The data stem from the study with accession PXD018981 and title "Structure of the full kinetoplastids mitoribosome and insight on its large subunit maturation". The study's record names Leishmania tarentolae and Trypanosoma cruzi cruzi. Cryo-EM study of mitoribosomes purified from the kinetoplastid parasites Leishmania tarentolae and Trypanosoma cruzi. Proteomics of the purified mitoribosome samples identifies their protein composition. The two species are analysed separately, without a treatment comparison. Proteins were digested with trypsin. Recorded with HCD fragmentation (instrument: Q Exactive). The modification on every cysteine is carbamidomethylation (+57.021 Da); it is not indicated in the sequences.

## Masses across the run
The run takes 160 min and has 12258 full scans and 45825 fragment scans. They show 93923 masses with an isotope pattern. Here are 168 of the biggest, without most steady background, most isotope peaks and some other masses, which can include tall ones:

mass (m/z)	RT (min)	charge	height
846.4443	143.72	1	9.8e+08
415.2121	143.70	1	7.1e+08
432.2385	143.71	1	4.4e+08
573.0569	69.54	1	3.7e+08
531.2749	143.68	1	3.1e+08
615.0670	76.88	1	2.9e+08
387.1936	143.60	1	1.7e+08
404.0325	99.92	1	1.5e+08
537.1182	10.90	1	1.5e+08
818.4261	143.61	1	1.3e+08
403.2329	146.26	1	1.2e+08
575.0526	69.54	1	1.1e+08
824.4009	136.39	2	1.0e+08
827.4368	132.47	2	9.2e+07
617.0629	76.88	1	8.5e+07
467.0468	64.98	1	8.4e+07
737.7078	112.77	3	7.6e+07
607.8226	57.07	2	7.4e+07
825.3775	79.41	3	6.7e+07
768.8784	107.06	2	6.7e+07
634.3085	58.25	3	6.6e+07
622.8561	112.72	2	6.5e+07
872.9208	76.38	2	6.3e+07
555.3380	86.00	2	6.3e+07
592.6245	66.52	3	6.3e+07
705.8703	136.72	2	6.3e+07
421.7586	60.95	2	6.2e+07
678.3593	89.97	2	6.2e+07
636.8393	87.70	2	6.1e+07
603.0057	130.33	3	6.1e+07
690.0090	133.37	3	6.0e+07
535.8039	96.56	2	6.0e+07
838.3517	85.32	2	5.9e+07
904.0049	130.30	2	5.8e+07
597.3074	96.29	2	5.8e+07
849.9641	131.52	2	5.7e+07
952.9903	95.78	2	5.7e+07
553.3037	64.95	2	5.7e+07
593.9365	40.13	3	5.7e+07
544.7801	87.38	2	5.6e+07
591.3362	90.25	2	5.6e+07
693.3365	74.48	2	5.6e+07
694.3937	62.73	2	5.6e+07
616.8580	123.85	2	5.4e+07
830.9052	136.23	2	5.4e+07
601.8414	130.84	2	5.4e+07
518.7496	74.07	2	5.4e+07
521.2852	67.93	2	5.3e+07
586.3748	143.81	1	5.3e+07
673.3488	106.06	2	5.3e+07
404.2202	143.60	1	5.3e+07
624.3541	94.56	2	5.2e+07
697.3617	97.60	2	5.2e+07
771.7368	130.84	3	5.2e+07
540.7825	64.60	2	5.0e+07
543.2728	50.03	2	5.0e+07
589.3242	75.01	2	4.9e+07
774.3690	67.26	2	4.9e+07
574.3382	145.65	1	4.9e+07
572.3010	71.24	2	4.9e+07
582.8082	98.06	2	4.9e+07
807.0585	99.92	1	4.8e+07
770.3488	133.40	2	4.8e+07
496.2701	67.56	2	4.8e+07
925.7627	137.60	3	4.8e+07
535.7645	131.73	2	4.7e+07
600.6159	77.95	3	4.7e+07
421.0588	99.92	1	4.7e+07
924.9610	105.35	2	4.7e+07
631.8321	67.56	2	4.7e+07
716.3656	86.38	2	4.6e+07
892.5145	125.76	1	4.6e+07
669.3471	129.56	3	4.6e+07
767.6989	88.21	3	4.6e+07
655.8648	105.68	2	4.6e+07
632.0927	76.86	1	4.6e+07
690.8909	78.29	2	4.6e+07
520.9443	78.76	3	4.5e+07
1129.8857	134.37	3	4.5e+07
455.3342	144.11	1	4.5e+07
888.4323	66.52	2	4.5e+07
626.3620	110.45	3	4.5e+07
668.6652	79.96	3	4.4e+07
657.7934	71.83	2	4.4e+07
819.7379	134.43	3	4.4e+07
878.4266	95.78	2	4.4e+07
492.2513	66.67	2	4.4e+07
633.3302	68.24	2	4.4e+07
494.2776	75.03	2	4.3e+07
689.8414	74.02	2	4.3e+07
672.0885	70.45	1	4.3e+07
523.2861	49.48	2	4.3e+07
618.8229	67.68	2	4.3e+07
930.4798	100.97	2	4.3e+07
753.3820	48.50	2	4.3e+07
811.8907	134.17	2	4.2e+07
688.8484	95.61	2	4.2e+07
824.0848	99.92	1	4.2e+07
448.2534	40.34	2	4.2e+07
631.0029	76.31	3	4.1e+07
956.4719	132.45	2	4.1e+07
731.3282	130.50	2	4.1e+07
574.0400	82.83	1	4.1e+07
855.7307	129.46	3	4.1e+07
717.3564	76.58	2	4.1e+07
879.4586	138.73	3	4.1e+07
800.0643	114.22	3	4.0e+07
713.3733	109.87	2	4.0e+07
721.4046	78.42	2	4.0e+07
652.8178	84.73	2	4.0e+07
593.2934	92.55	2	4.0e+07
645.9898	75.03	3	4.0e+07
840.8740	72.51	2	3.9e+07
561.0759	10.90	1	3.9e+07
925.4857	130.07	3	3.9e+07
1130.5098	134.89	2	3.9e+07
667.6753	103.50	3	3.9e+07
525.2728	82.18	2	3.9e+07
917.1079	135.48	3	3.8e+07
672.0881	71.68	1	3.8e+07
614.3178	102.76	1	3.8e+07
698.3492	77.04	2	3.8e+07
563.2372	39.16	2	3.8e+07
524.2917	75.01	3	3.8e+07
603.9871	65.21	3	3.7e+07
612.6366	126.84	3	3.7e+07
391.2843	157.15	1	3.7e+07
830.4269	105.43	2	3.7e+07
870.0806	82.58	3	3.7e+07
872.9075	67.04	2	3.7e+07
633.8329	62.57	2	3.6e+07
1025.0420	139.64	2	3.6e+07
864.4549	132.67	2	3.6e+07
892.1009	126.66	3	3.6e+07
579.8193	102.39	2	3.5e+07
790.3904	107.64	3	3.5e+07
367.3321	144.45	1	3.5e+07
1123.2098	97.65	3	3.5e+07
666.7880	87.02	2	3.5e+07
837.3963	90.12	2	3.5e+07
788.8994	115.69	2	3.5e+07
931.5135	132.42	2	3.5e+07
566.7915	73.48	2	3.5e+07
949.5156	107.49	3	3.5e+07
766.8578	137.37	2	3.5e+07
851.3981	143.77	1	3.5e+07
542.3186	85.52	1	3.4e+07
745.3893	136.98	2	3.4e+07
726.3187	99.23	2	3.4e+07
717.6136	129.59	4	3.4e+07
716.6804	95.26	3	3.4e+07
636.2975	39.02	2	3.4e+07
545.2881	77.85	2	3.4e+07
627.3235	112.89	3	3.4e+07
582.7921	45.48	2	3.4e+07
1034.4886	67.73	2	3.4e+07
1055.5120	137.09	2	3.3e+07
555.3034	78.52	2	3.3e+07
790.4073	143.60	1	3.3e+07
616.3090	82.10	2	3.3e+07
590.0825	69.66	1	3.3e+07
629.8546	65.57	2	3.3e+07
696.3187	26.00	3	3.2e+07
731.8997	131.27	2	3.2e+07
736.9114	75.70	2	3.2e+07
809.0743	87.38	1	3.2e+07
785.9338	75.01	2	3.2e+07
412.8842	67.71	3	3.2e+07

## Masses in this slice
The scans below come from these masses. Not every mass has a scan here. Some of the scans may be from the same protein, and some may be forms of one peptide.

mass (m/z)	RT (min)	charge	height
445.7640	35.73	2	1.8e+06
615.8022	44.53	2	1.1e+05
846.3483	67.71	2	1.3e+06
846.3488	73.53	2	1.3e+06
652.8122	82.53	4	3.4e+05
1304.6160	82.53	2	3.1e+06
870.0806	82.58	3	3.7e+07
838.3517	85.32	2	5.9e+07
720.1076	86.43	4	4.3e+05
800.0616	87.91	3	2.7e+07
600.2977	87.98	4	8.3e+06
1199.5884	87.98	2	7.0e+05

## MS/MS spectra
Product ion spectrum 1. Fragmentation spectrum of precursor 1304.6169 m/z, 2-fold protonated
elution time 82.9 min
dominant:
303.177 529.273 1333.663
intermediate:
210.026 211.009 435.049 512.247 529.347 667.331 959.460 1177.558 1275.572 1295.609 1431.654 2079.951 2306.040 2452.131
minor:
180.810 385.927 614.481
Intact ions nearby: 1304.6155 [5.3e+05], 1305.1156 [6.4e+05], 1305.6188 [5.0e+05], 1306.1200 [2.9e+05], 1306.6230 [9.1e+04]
Candidate: LSEQEQTSASVDRFASQTNPEQR, about even
Source protein: Uncharacterized protein (LtaPh_2209500, A0A640KGX4), if the peptide is right
Annotation: y2 (303.177), y11 (1333.663), y4 (529.273), b21 (2306.040), y4-NH3 (512.247), b12 (1275.572), y10 (1177.558), precursor-H2O++ (1295.609), b19 (2079.951), b13 (1431.654), y8 (959.460), y11++ (667.331)

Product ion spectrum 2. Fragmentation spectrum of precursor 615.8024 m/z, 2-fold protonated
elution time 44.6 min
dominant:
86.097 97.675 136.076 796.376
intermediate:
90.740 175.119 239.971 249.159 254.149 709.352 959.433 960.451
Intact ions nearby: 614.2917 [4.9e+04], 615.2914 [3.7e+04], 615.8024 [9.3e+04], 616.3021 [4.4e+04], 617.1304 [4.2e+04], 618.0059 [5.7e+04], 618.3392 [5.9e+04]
Candidate: ASLYSSSTTASR, highly likely
Source protein: Uncharacterized protein (LtaPh_3657500, A0A640KWB6)
Annotation: imm(L/I) (86.097), imm(Y) (136.076), y8 (796.376), b3-H2O (254.149), y9 (959.433), y7 (709.352), y1 (175.119)

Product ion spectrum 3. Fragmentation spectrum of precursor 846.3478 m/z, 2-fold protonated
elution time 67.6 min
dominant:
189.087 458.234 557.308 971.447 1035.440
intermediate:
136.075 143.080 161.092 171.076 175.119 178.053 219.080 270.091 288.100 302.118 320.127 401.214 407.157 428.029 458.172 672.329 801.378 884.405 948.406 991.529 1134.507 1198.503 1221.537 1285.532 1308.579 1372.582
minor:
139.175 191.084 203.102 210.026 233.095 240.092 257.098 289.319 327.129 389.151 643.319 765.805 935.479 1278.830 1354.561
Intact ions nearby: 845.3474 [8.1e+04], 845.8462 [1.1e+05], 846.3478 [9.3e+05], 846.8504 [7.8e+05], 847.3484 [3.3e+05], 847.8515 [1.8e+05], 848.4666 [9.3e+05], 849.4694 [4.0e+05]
Candidate: STMSSYSM[+15.9949]EDVGPER, almost certain
Source protein: Uncharacterized protein (LtaPh_2209500, A0A640KGX4)
Annotation: y4 (458.234), y9 (1035.440), b2 (189.087), y5 (557.308), y9-CH4SO (971.447), b3-H2O (302.118), y10 (1198.503), y1 (175.119), y11 (1285.532), y10-CH4SO (1134.507), imm(Y) (136.075), y11-CH4SO (1221.537), y7 (801.378), y3 (401.214), y8 (948.406), b2-H2O (171.076), b3 (320.127), a2 (161.092), b4 (407.157), internal MS (219.080), y8-CH4SO (884.405), y6 (672.329), y12-H2O (1354.561), b4-H2O (389.151), internal TM (233.095), internal MS-CO (191.084)

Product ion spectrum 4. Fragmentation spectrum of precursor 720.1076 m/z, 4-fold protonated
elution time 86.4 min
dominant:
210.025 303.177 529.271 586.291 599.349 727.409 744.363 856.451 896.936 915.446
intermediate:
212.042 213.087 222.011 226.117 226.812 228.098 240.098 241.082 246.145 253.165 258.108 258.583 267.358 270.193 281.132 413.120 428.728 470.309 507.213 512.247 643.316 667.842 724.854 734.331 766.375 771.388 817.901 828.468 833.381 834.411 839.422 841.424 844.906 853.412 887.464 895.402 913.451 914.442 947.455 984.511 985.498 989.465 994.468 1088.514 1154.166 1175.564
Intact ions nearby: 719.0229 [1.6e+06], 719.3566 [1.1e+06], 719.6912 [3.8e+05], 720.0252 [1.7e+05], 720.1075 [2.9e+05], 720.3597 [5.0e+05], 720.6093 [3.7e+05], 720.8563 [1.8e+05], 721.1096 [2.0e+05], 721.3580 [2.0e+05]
Candidate: LRLSEQEQTSASVDRFASQTNPEQR, almost certain
Source protein: Uncharacterized protein (LtaPh_2209500, A0A640KGX4)
Annotation: y4 (529.271), b7 (856.451), b5 (599.349), b6 (727.409), y2 (303.177), y16++ (896.936), y6 (744.363), y17++ (947.455), internal EQ-H2O (240.098), b8 (984.511), y5 (643.316), y14++ (817.901), b4 (470.309), b2 (270.193), y15++ (853.412), y4-NH3 (512.247), y15-NH3++ (844.906), y12++ (724.854), b2-NH3 (253.165), b7++ (428.728), b7-NH3 (839.422), internal EQ (258.108)

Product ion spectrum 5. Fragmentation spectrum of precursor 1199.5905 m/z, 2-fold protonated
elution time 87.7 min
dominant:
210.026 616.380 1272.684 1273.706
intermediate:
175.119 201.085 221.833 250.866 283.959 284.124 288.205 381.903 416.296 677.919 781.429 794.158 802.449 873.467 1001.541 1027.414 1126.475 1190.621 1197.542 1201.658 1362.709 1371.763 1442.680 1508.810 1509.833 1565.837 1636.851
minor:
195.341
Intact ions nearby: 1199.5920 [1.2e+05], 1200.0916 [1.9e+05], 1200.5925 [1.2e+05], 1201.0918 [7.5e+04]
Candidate: EMAETAEAGHVASLQAADAEKLR, almost certain
Source protein: Uncharacterized protein (LtaPh_2209500, A0A640KGX4)
Annotation: y5 (616.380), y12 (1272.684), y15 (1565.837), y1 (175.119), y9 (1001.541), b10 (1027.414), y13 (1371.763), b11 (1126.475), y16 (1636.851), y8 (873.467), y11 (1201.658), y3 (416.296), y14 (1508.810), y7 (802.449), b12 (1197.542), y2 (288.205), internal AE (201.085)

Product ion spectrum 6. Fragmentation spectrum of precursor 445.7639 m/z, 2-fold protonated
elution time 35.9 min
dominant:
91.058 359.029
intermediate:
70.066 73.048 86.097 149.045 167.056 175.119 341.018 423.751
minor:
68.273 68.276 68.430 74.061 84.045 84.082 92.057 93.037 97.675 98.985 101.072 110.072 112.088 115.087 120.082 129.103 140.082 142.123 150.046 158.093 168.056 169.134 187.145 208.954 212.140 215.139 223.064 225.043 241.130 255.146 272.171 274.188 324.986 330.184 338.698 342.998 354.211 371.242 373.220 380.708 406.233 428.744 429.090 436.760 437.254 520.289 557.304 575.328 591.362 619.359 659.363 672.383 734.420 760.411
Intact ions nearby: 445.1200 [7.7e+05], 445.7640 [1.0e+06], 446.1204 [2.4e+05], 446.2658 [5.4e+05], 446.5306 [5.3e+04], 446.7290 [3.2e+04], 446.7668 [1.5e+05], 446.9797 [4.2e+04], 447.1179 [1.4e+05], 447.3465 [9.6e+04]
Candidate: LTRFTPR, almost certain
Source protein: Uncharacterized protein (LtaPh_2209500, A0A640KGX4)
Annotation: imm(L/I) (86.097), imm(P) (70.066), y1 (175.119), y2-NH3 (255.146), y4 (520.289), imm(R-NH3) (112.088), b5 (619.359), y6-NH3 (760.411), a2 (187.145), y5-NH3 (659.363), precursor-H2O++ (436.760), precursor-NH3++ (437.254), b2 (215.139), b3 (371.242), y2 (272.171), y1-NH3 (158.093), y3 (373.220), imm(F) (120.082), y6-NH3++ (380.708), a5 (591.362), imm(T) (74.061), b3-NH3 (354.211), y5++ (338.698), y5-NH3++ (330.184)

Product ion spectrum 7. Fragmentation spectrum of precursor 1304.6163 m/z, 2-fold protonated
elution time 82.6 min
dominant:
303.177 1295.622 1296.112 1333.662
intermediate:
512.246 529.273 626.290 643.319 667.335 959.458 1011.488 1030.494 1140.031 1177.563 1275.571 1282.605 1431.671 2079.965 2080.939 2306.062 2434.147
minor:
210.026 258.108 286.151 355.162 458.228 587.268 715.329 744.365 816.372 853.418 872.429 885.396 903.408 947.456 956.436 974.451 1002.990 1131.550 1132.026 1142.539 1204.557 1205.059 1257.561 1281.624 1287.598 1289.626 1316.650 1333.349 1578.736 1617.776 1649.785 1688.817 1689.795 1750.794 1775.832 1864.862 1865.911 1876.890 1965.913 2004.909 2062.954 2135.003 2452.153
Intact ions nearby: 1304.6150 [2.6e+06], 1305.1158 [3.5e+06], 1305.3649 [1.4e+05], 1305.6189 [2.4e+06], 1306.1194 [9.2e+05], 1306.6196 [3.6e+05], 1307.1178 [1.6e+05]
Compared with scan 4, this peptide measures about 269.18 Da lighter. Shared peaks include scan 4's y2, y4, y5, y6, y15++ and y17++. Moved by the same mass: that scan's b6 to 458.228 (b4 here), b7 to 587.268 (b5 here), b8 to 715.329 (b6 here).
Candidate: LSEQEQTSASVDRFASQTNPEQR, almost certain
Source protein: Uncharacterized protein (LtaPh_2209500, A0A640KGX4)
Annotation: y2 (303.177), precursor-NH3++ (1296.112), y11 (1333.662), precursor-H2O++ (1295.622), y4 (529.273), b21 (2306.062), y11++ (667.335), y4-NH3 (512.246), b19 (2079.965), b12 (1275.571), y18++ (1011.488), y10 (1177.563), b13 (1431.671), y20++ (1140.031), y8 (959.458), y5-NH3 (626.290), b22 (2434.147), y5 (643.319), y9 (1030.494), y16-NH3 (1775.832), y6 (744.365), y14-NH3 (1617.776), y2-NH3 (286.151), internal EQ (258.108), y17-NH3 (1876.890), b18 (1965.913), y11-NH3 (1316.650), b7 (816.372), b15 (1649.785), y15-NH3 (1688.817), y21++ isotope (1205.059), b9-H2O (956.436), y7 (872.429), b5 (587.268), internal PEQ (355.162), b9 (974.451), b6 (715.329), b17 (1864.862), b4 (458.228), b11-H2O (1142.539), y15++ (853.418), b14 (1578.736), y17++ (947.456), b8-H2O (885.396), b19-NH3 (2062.954), b12-H2O (1257.561), y21++ (1204.557), b8 (903.408)

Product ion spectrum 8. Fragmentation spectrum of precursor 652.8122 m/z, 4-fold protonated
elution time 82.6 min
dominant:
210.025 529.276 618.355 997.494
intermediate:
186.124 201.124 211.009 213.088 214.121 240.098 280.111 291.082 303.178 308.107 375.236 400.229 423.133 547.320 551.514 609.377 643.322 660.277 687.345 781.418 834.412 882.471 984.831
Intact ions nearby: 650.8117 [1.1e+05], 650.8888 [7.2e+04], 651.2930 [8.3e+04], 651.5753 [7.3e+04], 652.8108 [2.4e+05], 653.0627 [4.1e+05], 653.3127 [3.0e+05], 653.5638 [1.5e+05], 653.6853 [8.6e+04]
The same neutral mass as scan 7, at another charge and at about the same time. The peaks in common include scan 7's y2, y4 and y5.
Candidate: LSEQEQTSASVDRFASQTNPEQR, about even
Source protein: Uncharacterized protein (LtaPh_2209500, A0A640KGX4), if the peptide is right
Annotation: y4 (529.276), b2 (201.124), y5 (643.322), y2 (303.178)

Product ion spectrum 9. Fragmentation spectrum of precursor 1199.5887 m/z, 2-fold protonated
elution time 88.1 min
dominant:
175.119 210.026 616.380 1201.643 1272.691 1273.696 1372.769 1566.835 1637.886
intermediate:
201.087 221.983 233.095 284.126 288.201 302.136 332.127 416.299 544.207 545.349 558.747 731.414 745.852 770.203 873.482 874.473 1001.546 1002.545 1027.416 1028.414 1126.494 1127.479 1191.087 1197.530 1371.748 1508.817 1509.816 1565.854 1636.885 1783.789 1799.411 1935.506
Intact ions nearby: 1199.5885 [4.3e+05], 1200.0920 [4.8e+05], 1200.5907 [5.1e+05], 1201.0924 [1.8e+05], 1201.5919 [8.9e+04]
The same precursor as scan 5 and at about the same time. Shared peaks include that scan's y8, y9, y11, y12, y13, y14, y15 and y16.
Candidate: EMAETAEAGHVASLQAADAEKLR, almost certain
Source protein: Uncharacterized protein (LtaPh_2209500, A0A640KGX4)
Annotation: y12 isotope (1273.696), y12 (1272.691), y5 (616.380), y11 (1201.643), y1 (175.119), y16 isotope (1637.886), b11 (1126.494), y8 (873.482), y14 isotope (1509.816), y16 (1636.885), y15 (1565.854), b10 isotope (1028.414), b10 (1027.416), y13 (1371.748), y9 (1001.546), precursor-NH3++ (1191.087), y14 (1508.817), y2 (288.201), b12 (1197.530), y3 (416.299), b5-H2O (544.207), y6 (731.414), b3 (332.127), y17-H2O++ (874.473), internal AET (302.136), a2 (233.095), internal AE (201.087), internal AET-H2O (284.126), y4 (545.349)

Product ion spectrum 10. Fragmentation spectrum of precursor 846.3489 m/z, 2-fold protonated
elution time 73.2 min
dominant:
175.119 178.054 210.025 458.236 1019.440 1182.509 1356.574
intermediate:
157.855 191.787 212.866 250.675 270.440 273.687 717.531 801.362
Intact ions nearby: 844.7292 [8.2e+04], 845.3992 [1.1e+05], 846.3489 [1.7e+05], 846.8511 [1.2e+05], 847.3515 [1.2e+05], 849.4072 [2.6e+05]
Candidate: STM[+15.9949]SSYSMEDVGPER, highly likely
Source protein: Uncharacterized protein (LtaPh_2209500, A0A640KGX4)
Annotation: y1 (175.119), y9 (1019.440), y12 (1356.574), y10 (1182.509), y4 (458.236)

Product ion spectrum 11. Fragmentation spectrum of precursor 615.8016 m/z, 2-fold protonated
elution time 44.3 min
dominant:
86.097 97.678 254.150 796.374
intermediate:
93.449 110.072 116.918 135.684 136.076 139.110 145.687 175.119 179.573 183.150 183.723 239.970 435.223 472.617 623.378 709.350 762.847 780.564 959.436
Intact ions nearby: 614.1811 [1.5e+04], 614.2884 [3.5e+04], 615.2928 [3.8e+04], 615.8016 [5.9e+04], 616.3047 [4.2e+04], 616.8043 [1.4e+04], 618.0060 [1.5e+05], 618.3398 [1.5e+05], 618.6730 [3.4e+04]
Same precursor as scan 2 and at about the same time. Shared peaks include that scan's y1, y7, y8 and y9.
Candidate: ASLYSSSTTASR, highly likely
Source protein: Uncharacterized protein (LtaPh_3657500, A0A640KWB6)
Annotation: imm(L/I) (86.097), y8 (796.374), b3-H2O (254.150), y1 (175.119), imm(Y) (136.076), y9 (959.436), y7 (709.350), b4 (435.223)

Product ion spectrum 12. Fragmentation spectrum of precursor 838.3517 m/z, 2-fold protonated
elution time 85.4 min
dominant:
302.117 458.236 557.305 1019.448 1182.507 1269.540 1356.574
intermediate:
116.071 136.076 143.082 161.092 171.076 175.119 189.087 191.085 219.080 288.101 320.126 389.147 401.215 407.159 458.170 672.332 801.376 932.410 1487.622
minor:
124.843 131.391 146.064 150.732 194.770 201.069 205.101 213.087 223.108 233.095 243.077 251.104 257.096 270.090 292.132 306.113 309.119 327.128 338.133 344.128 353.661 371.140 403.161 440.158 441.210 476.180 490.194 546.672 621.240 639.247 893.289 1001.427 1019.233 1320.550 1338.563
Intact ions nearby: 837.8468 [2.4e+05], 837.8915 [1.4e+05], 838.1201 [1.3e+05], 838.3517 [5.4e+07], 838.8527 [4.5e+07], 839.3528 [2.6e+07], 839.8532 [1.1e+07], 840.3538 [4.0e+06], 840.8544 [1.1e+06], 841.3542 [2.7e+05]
Relative to scan 3, this peptide measures about 15.99 Da lighter. Recurring here: that scan's b3, b4, y1, y3, y4, y5, y6 and y7. Shifted by that mass: that scan's y8 to 932.410, y9 to 1019.448, y10 to 1182.507, y11 to 1269.540.
Candidate: STMSSYSMEDVGPER, almost certain
Source protein: Uncharacterized protein (LtaPh_2209500, A0A640KGX4)
Annotation: y9 (1019.448), y4 (458.236), y10 (1182.507), y12 (1356.574), y11 (1269.540), b3-H2O (302.117), y5 (557.305), y8 (932.410), b2 (189.087), y7 (801.376), a2 (161.092), b3 (320.126), y1 (175.119), y3 (401.215), y6 (672.332), internal MS (219.080), b2-H2O (171.076), b4-H2O (389.147), b4 (407.159), imm(Y) (136.076), y13 (1487.622), internal MSS-H2O (288.101), internal MS-CO (191.085), b5-H2O (476.180), internal TM-CO (205.101), internal SY (251.104), y4-NH3 (441.210), y12-H2O (1338.563), internal TM (233.095), b6-H2O (639.247), y9-H2O (1001.427), internal SY-CO (223.108), internal MSS (306.113), internal SSY (338.133), a3 (292.132), internal MS-H2O (201.069)

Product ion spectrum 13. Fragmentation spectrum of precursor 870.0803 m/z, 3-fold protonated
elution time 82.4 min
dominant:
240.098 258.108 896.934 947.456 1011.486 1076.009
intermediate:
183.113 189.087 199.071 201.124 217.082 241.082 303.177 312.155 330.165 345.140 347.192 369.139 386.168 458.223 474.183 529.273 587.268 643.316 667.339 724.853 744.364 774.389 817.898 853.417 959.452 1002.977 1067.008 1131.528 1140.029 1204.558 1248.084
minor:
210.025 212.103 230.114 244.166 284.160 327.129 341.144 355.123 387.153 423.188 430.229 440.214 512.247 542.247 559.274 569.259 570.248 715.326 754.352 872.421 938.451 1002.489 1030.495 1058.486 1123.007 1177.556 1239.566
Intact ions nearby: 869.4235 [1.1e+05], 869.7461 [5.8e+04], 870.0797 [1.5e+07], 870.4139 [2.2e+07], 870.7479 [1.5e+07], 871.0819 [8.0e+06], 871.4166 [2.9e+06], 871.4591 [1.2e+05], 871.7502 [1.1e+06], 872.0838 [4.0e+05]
The same neutral mass as scan 7, in a different charge state and at about the same time. Shared peaks include that scan's y9, y10, y11++, y15++, y17++, y18++, y20++ and y21++.
Candidate: LSEQEQTSASVDRFASQTNPEQR, almost certain
Source protein: Uncharacterized protein (LtaPh_2209500, A0A640KGX4)
Annotation: y17++ (947.456), y19++ (1076.009), y18++ (1011.486), y16++ (896.934), internal EQ (258.108), internal EQ-H2O (240.098), y2 (303.177), b3-H2O (312.155), y15++ (853.417), y14++ (817.898), b2 (201.124), y4 (529.273), internal SEQ (345.140), y20++ (1140.029), internal SE (217.082), b2-H2O (183.113), internal EQE-H2O (369.139), b5 (587.268), y8 (959.452), y11++ (667.339), y6 (744.364), b4 (458.223), y21++ (1204.558), y18-NH3++ (1002.977), y22++ (1248.084), y20-NH3++ (1131.528), y19-H2O++ (1067.008), internal SEQE (474.183), y5 (643.316), b3 (330.165), internal QEQ (386.168), internal SE-H2O (199.071), y12++ (724.853), internal TS (189.087), y13++ (774.389), y18-H2O++ (1002.489), y9 (1030.495), b5-H2O (569.259), y4-NH3 (512.247), internal NP (212.103), b6 (715.326), y22-NH3++ (1239.566), internal SEQ-H2O (327.129), y7 (872.421), y17-H2O++ (938.451), internal QT (230.114), y10 (1177.556), b4-H2O (440.214), internal EQE (387.153), a5 (559.274), a4 (430.229), internal NPE (341.144)

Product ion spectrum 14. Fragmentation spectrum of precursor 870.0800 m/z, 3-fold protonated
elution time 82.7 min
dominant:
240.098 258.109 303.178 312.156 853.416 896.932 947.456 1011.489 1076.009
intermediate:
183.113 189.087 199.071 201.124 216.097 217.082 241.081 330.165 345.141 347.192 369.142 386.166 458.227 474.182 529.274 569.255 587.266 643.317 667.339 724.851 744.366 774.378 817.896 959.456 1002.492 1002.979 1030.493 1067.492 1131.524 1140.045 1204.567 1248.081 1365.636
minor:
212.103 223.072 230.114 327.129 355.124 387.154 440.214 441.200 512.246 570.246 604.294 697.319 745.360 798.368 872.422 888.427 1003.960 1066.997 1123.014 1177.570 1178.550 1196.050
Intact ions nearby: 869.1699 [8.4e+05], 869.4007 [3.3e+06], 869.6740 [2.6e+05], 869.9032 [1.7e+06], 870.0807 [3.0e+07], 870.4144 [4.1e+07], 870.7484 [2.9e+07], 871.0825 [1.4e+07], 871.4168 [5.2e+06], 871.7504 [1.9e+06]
The same neutral mass as scan 7, at another charge and at about the same time. Shared peaks include scan 7's y9, y10, y11++, y15++, y17++, y18++, y20++ and y21++.
Candidate: LSEQEQTSASVDRFASQTNPEQR, almost certain
Source protein: Uncharacterized protein (LtaPh_2209500, A0A640KGX4)
Annotation: y17++ (947.456), y19++ (1076.009), y18++ (1011.489), y16++ (896.932), internal EQ (258.109), internal EQ-H2O (240.098), b3-H2O (312.156), y2 (303.178), y15++ (853.416), b2 (201.124), y14++ (817.896), y4 (529.274), b2-H2O (183.113), y8 (959.456), internal SEQ (345.141), y20++ (1140.045), internal SE (217.082), y22++ (1248.081), b4 (458.227), internal EQE-H2O (369.142), y11++ (667.339), b5 (587.266), y6 (744.366), y21++ (1204.567), y18-NH3++ (1002.979), y19-NH3++ (1067.492), y5 (643.317), y18-H2O++ (1002.492), internal SE-H2O (199.071), b3 (330.165), y12++ (724.851), y13++ (774.378), internal QEQ (386.166), internal SEQE (474.182), y20-NH3++ (1131.524), b5-H2O (569.255), y9 (1030.493), internal SQ (216.097), internal TS (189.087), y19-H2O++ (1066.997), b4-H2O (440.214), b4-NH3 (441.200), internal QT (230.114), y7 (872.422), y4-NH3 (512.246), y10 (1177.570), internal NP (212.103), y16-NH3++ (888.427), internal SEQ-H2O (327.129), y21-NH3++ (1196.050), b7-H2O (798.368), b6-H2O (697.319), internal EQE (387.154), b5-NH3 (570.246)

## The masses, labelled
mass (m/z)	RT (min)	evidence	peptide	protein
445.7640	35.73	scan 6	LTRFTPR	Uncharacterized protein (A0A640KGX4)
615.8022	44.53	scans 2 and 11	ASLYSSSTTASR	Uncharacterized protein (A0A640KWB6)
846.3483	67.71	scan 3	STMSSYSM[+15.9949]EDVGPER	Uncharacterized protein (A0A640KGX4)
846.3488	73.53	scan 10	STM[+15.9949]SSYSMEDVGPER	Uncharacterized protein (A0A640KGX4)
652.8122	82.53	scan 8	LSEQEQTSASVDRFASQTNPEQR (uncertain)	Uncharacterized protein (A0A640KGX4), if the peptide is right
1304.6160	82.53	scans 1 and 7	LSEQEQTSASVDRFASQTNPEQR	Uncharacterized protein (A0A640KGX4)
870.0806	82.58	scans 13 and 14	LSEQEQTSASVDRFASQTNPEQR	Uncharacterized protein (A0A640KGX4)
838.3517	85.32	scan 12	STMSSYSMEDVGPER	Uncharacterized protein (A0A640KGX4)
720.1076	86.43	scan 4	LRLSEQEQTSASVDRFASQTNPEQR	Uncharacterized protein (A0A640KGX4)
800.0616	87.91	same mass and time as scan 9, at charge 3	EMAETAEAGHVASLQAADAEKLR	Uncharacterized protein (A0A640KGX4)
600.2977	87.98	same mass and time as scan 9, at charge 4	EMAETAEAGHVASLQAADAEKLR	Uncharacterized protein (A0A640KGX4)
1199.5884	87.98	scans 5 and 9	EMAETAEAGHVASLQAADAEKLR	Uncharacterized protein (A0A640KGX4)

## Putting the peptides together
- Scans 3, 4, 5, 6, 7, 9, 10, 12, 13 and 14: 5 peptides of Uncharacterized protein (LtaPh_2209500, A0A640KGX4). These scans cover residues 1141-1208 of its 1214 residues. Scans 1 and 8 may belong here too.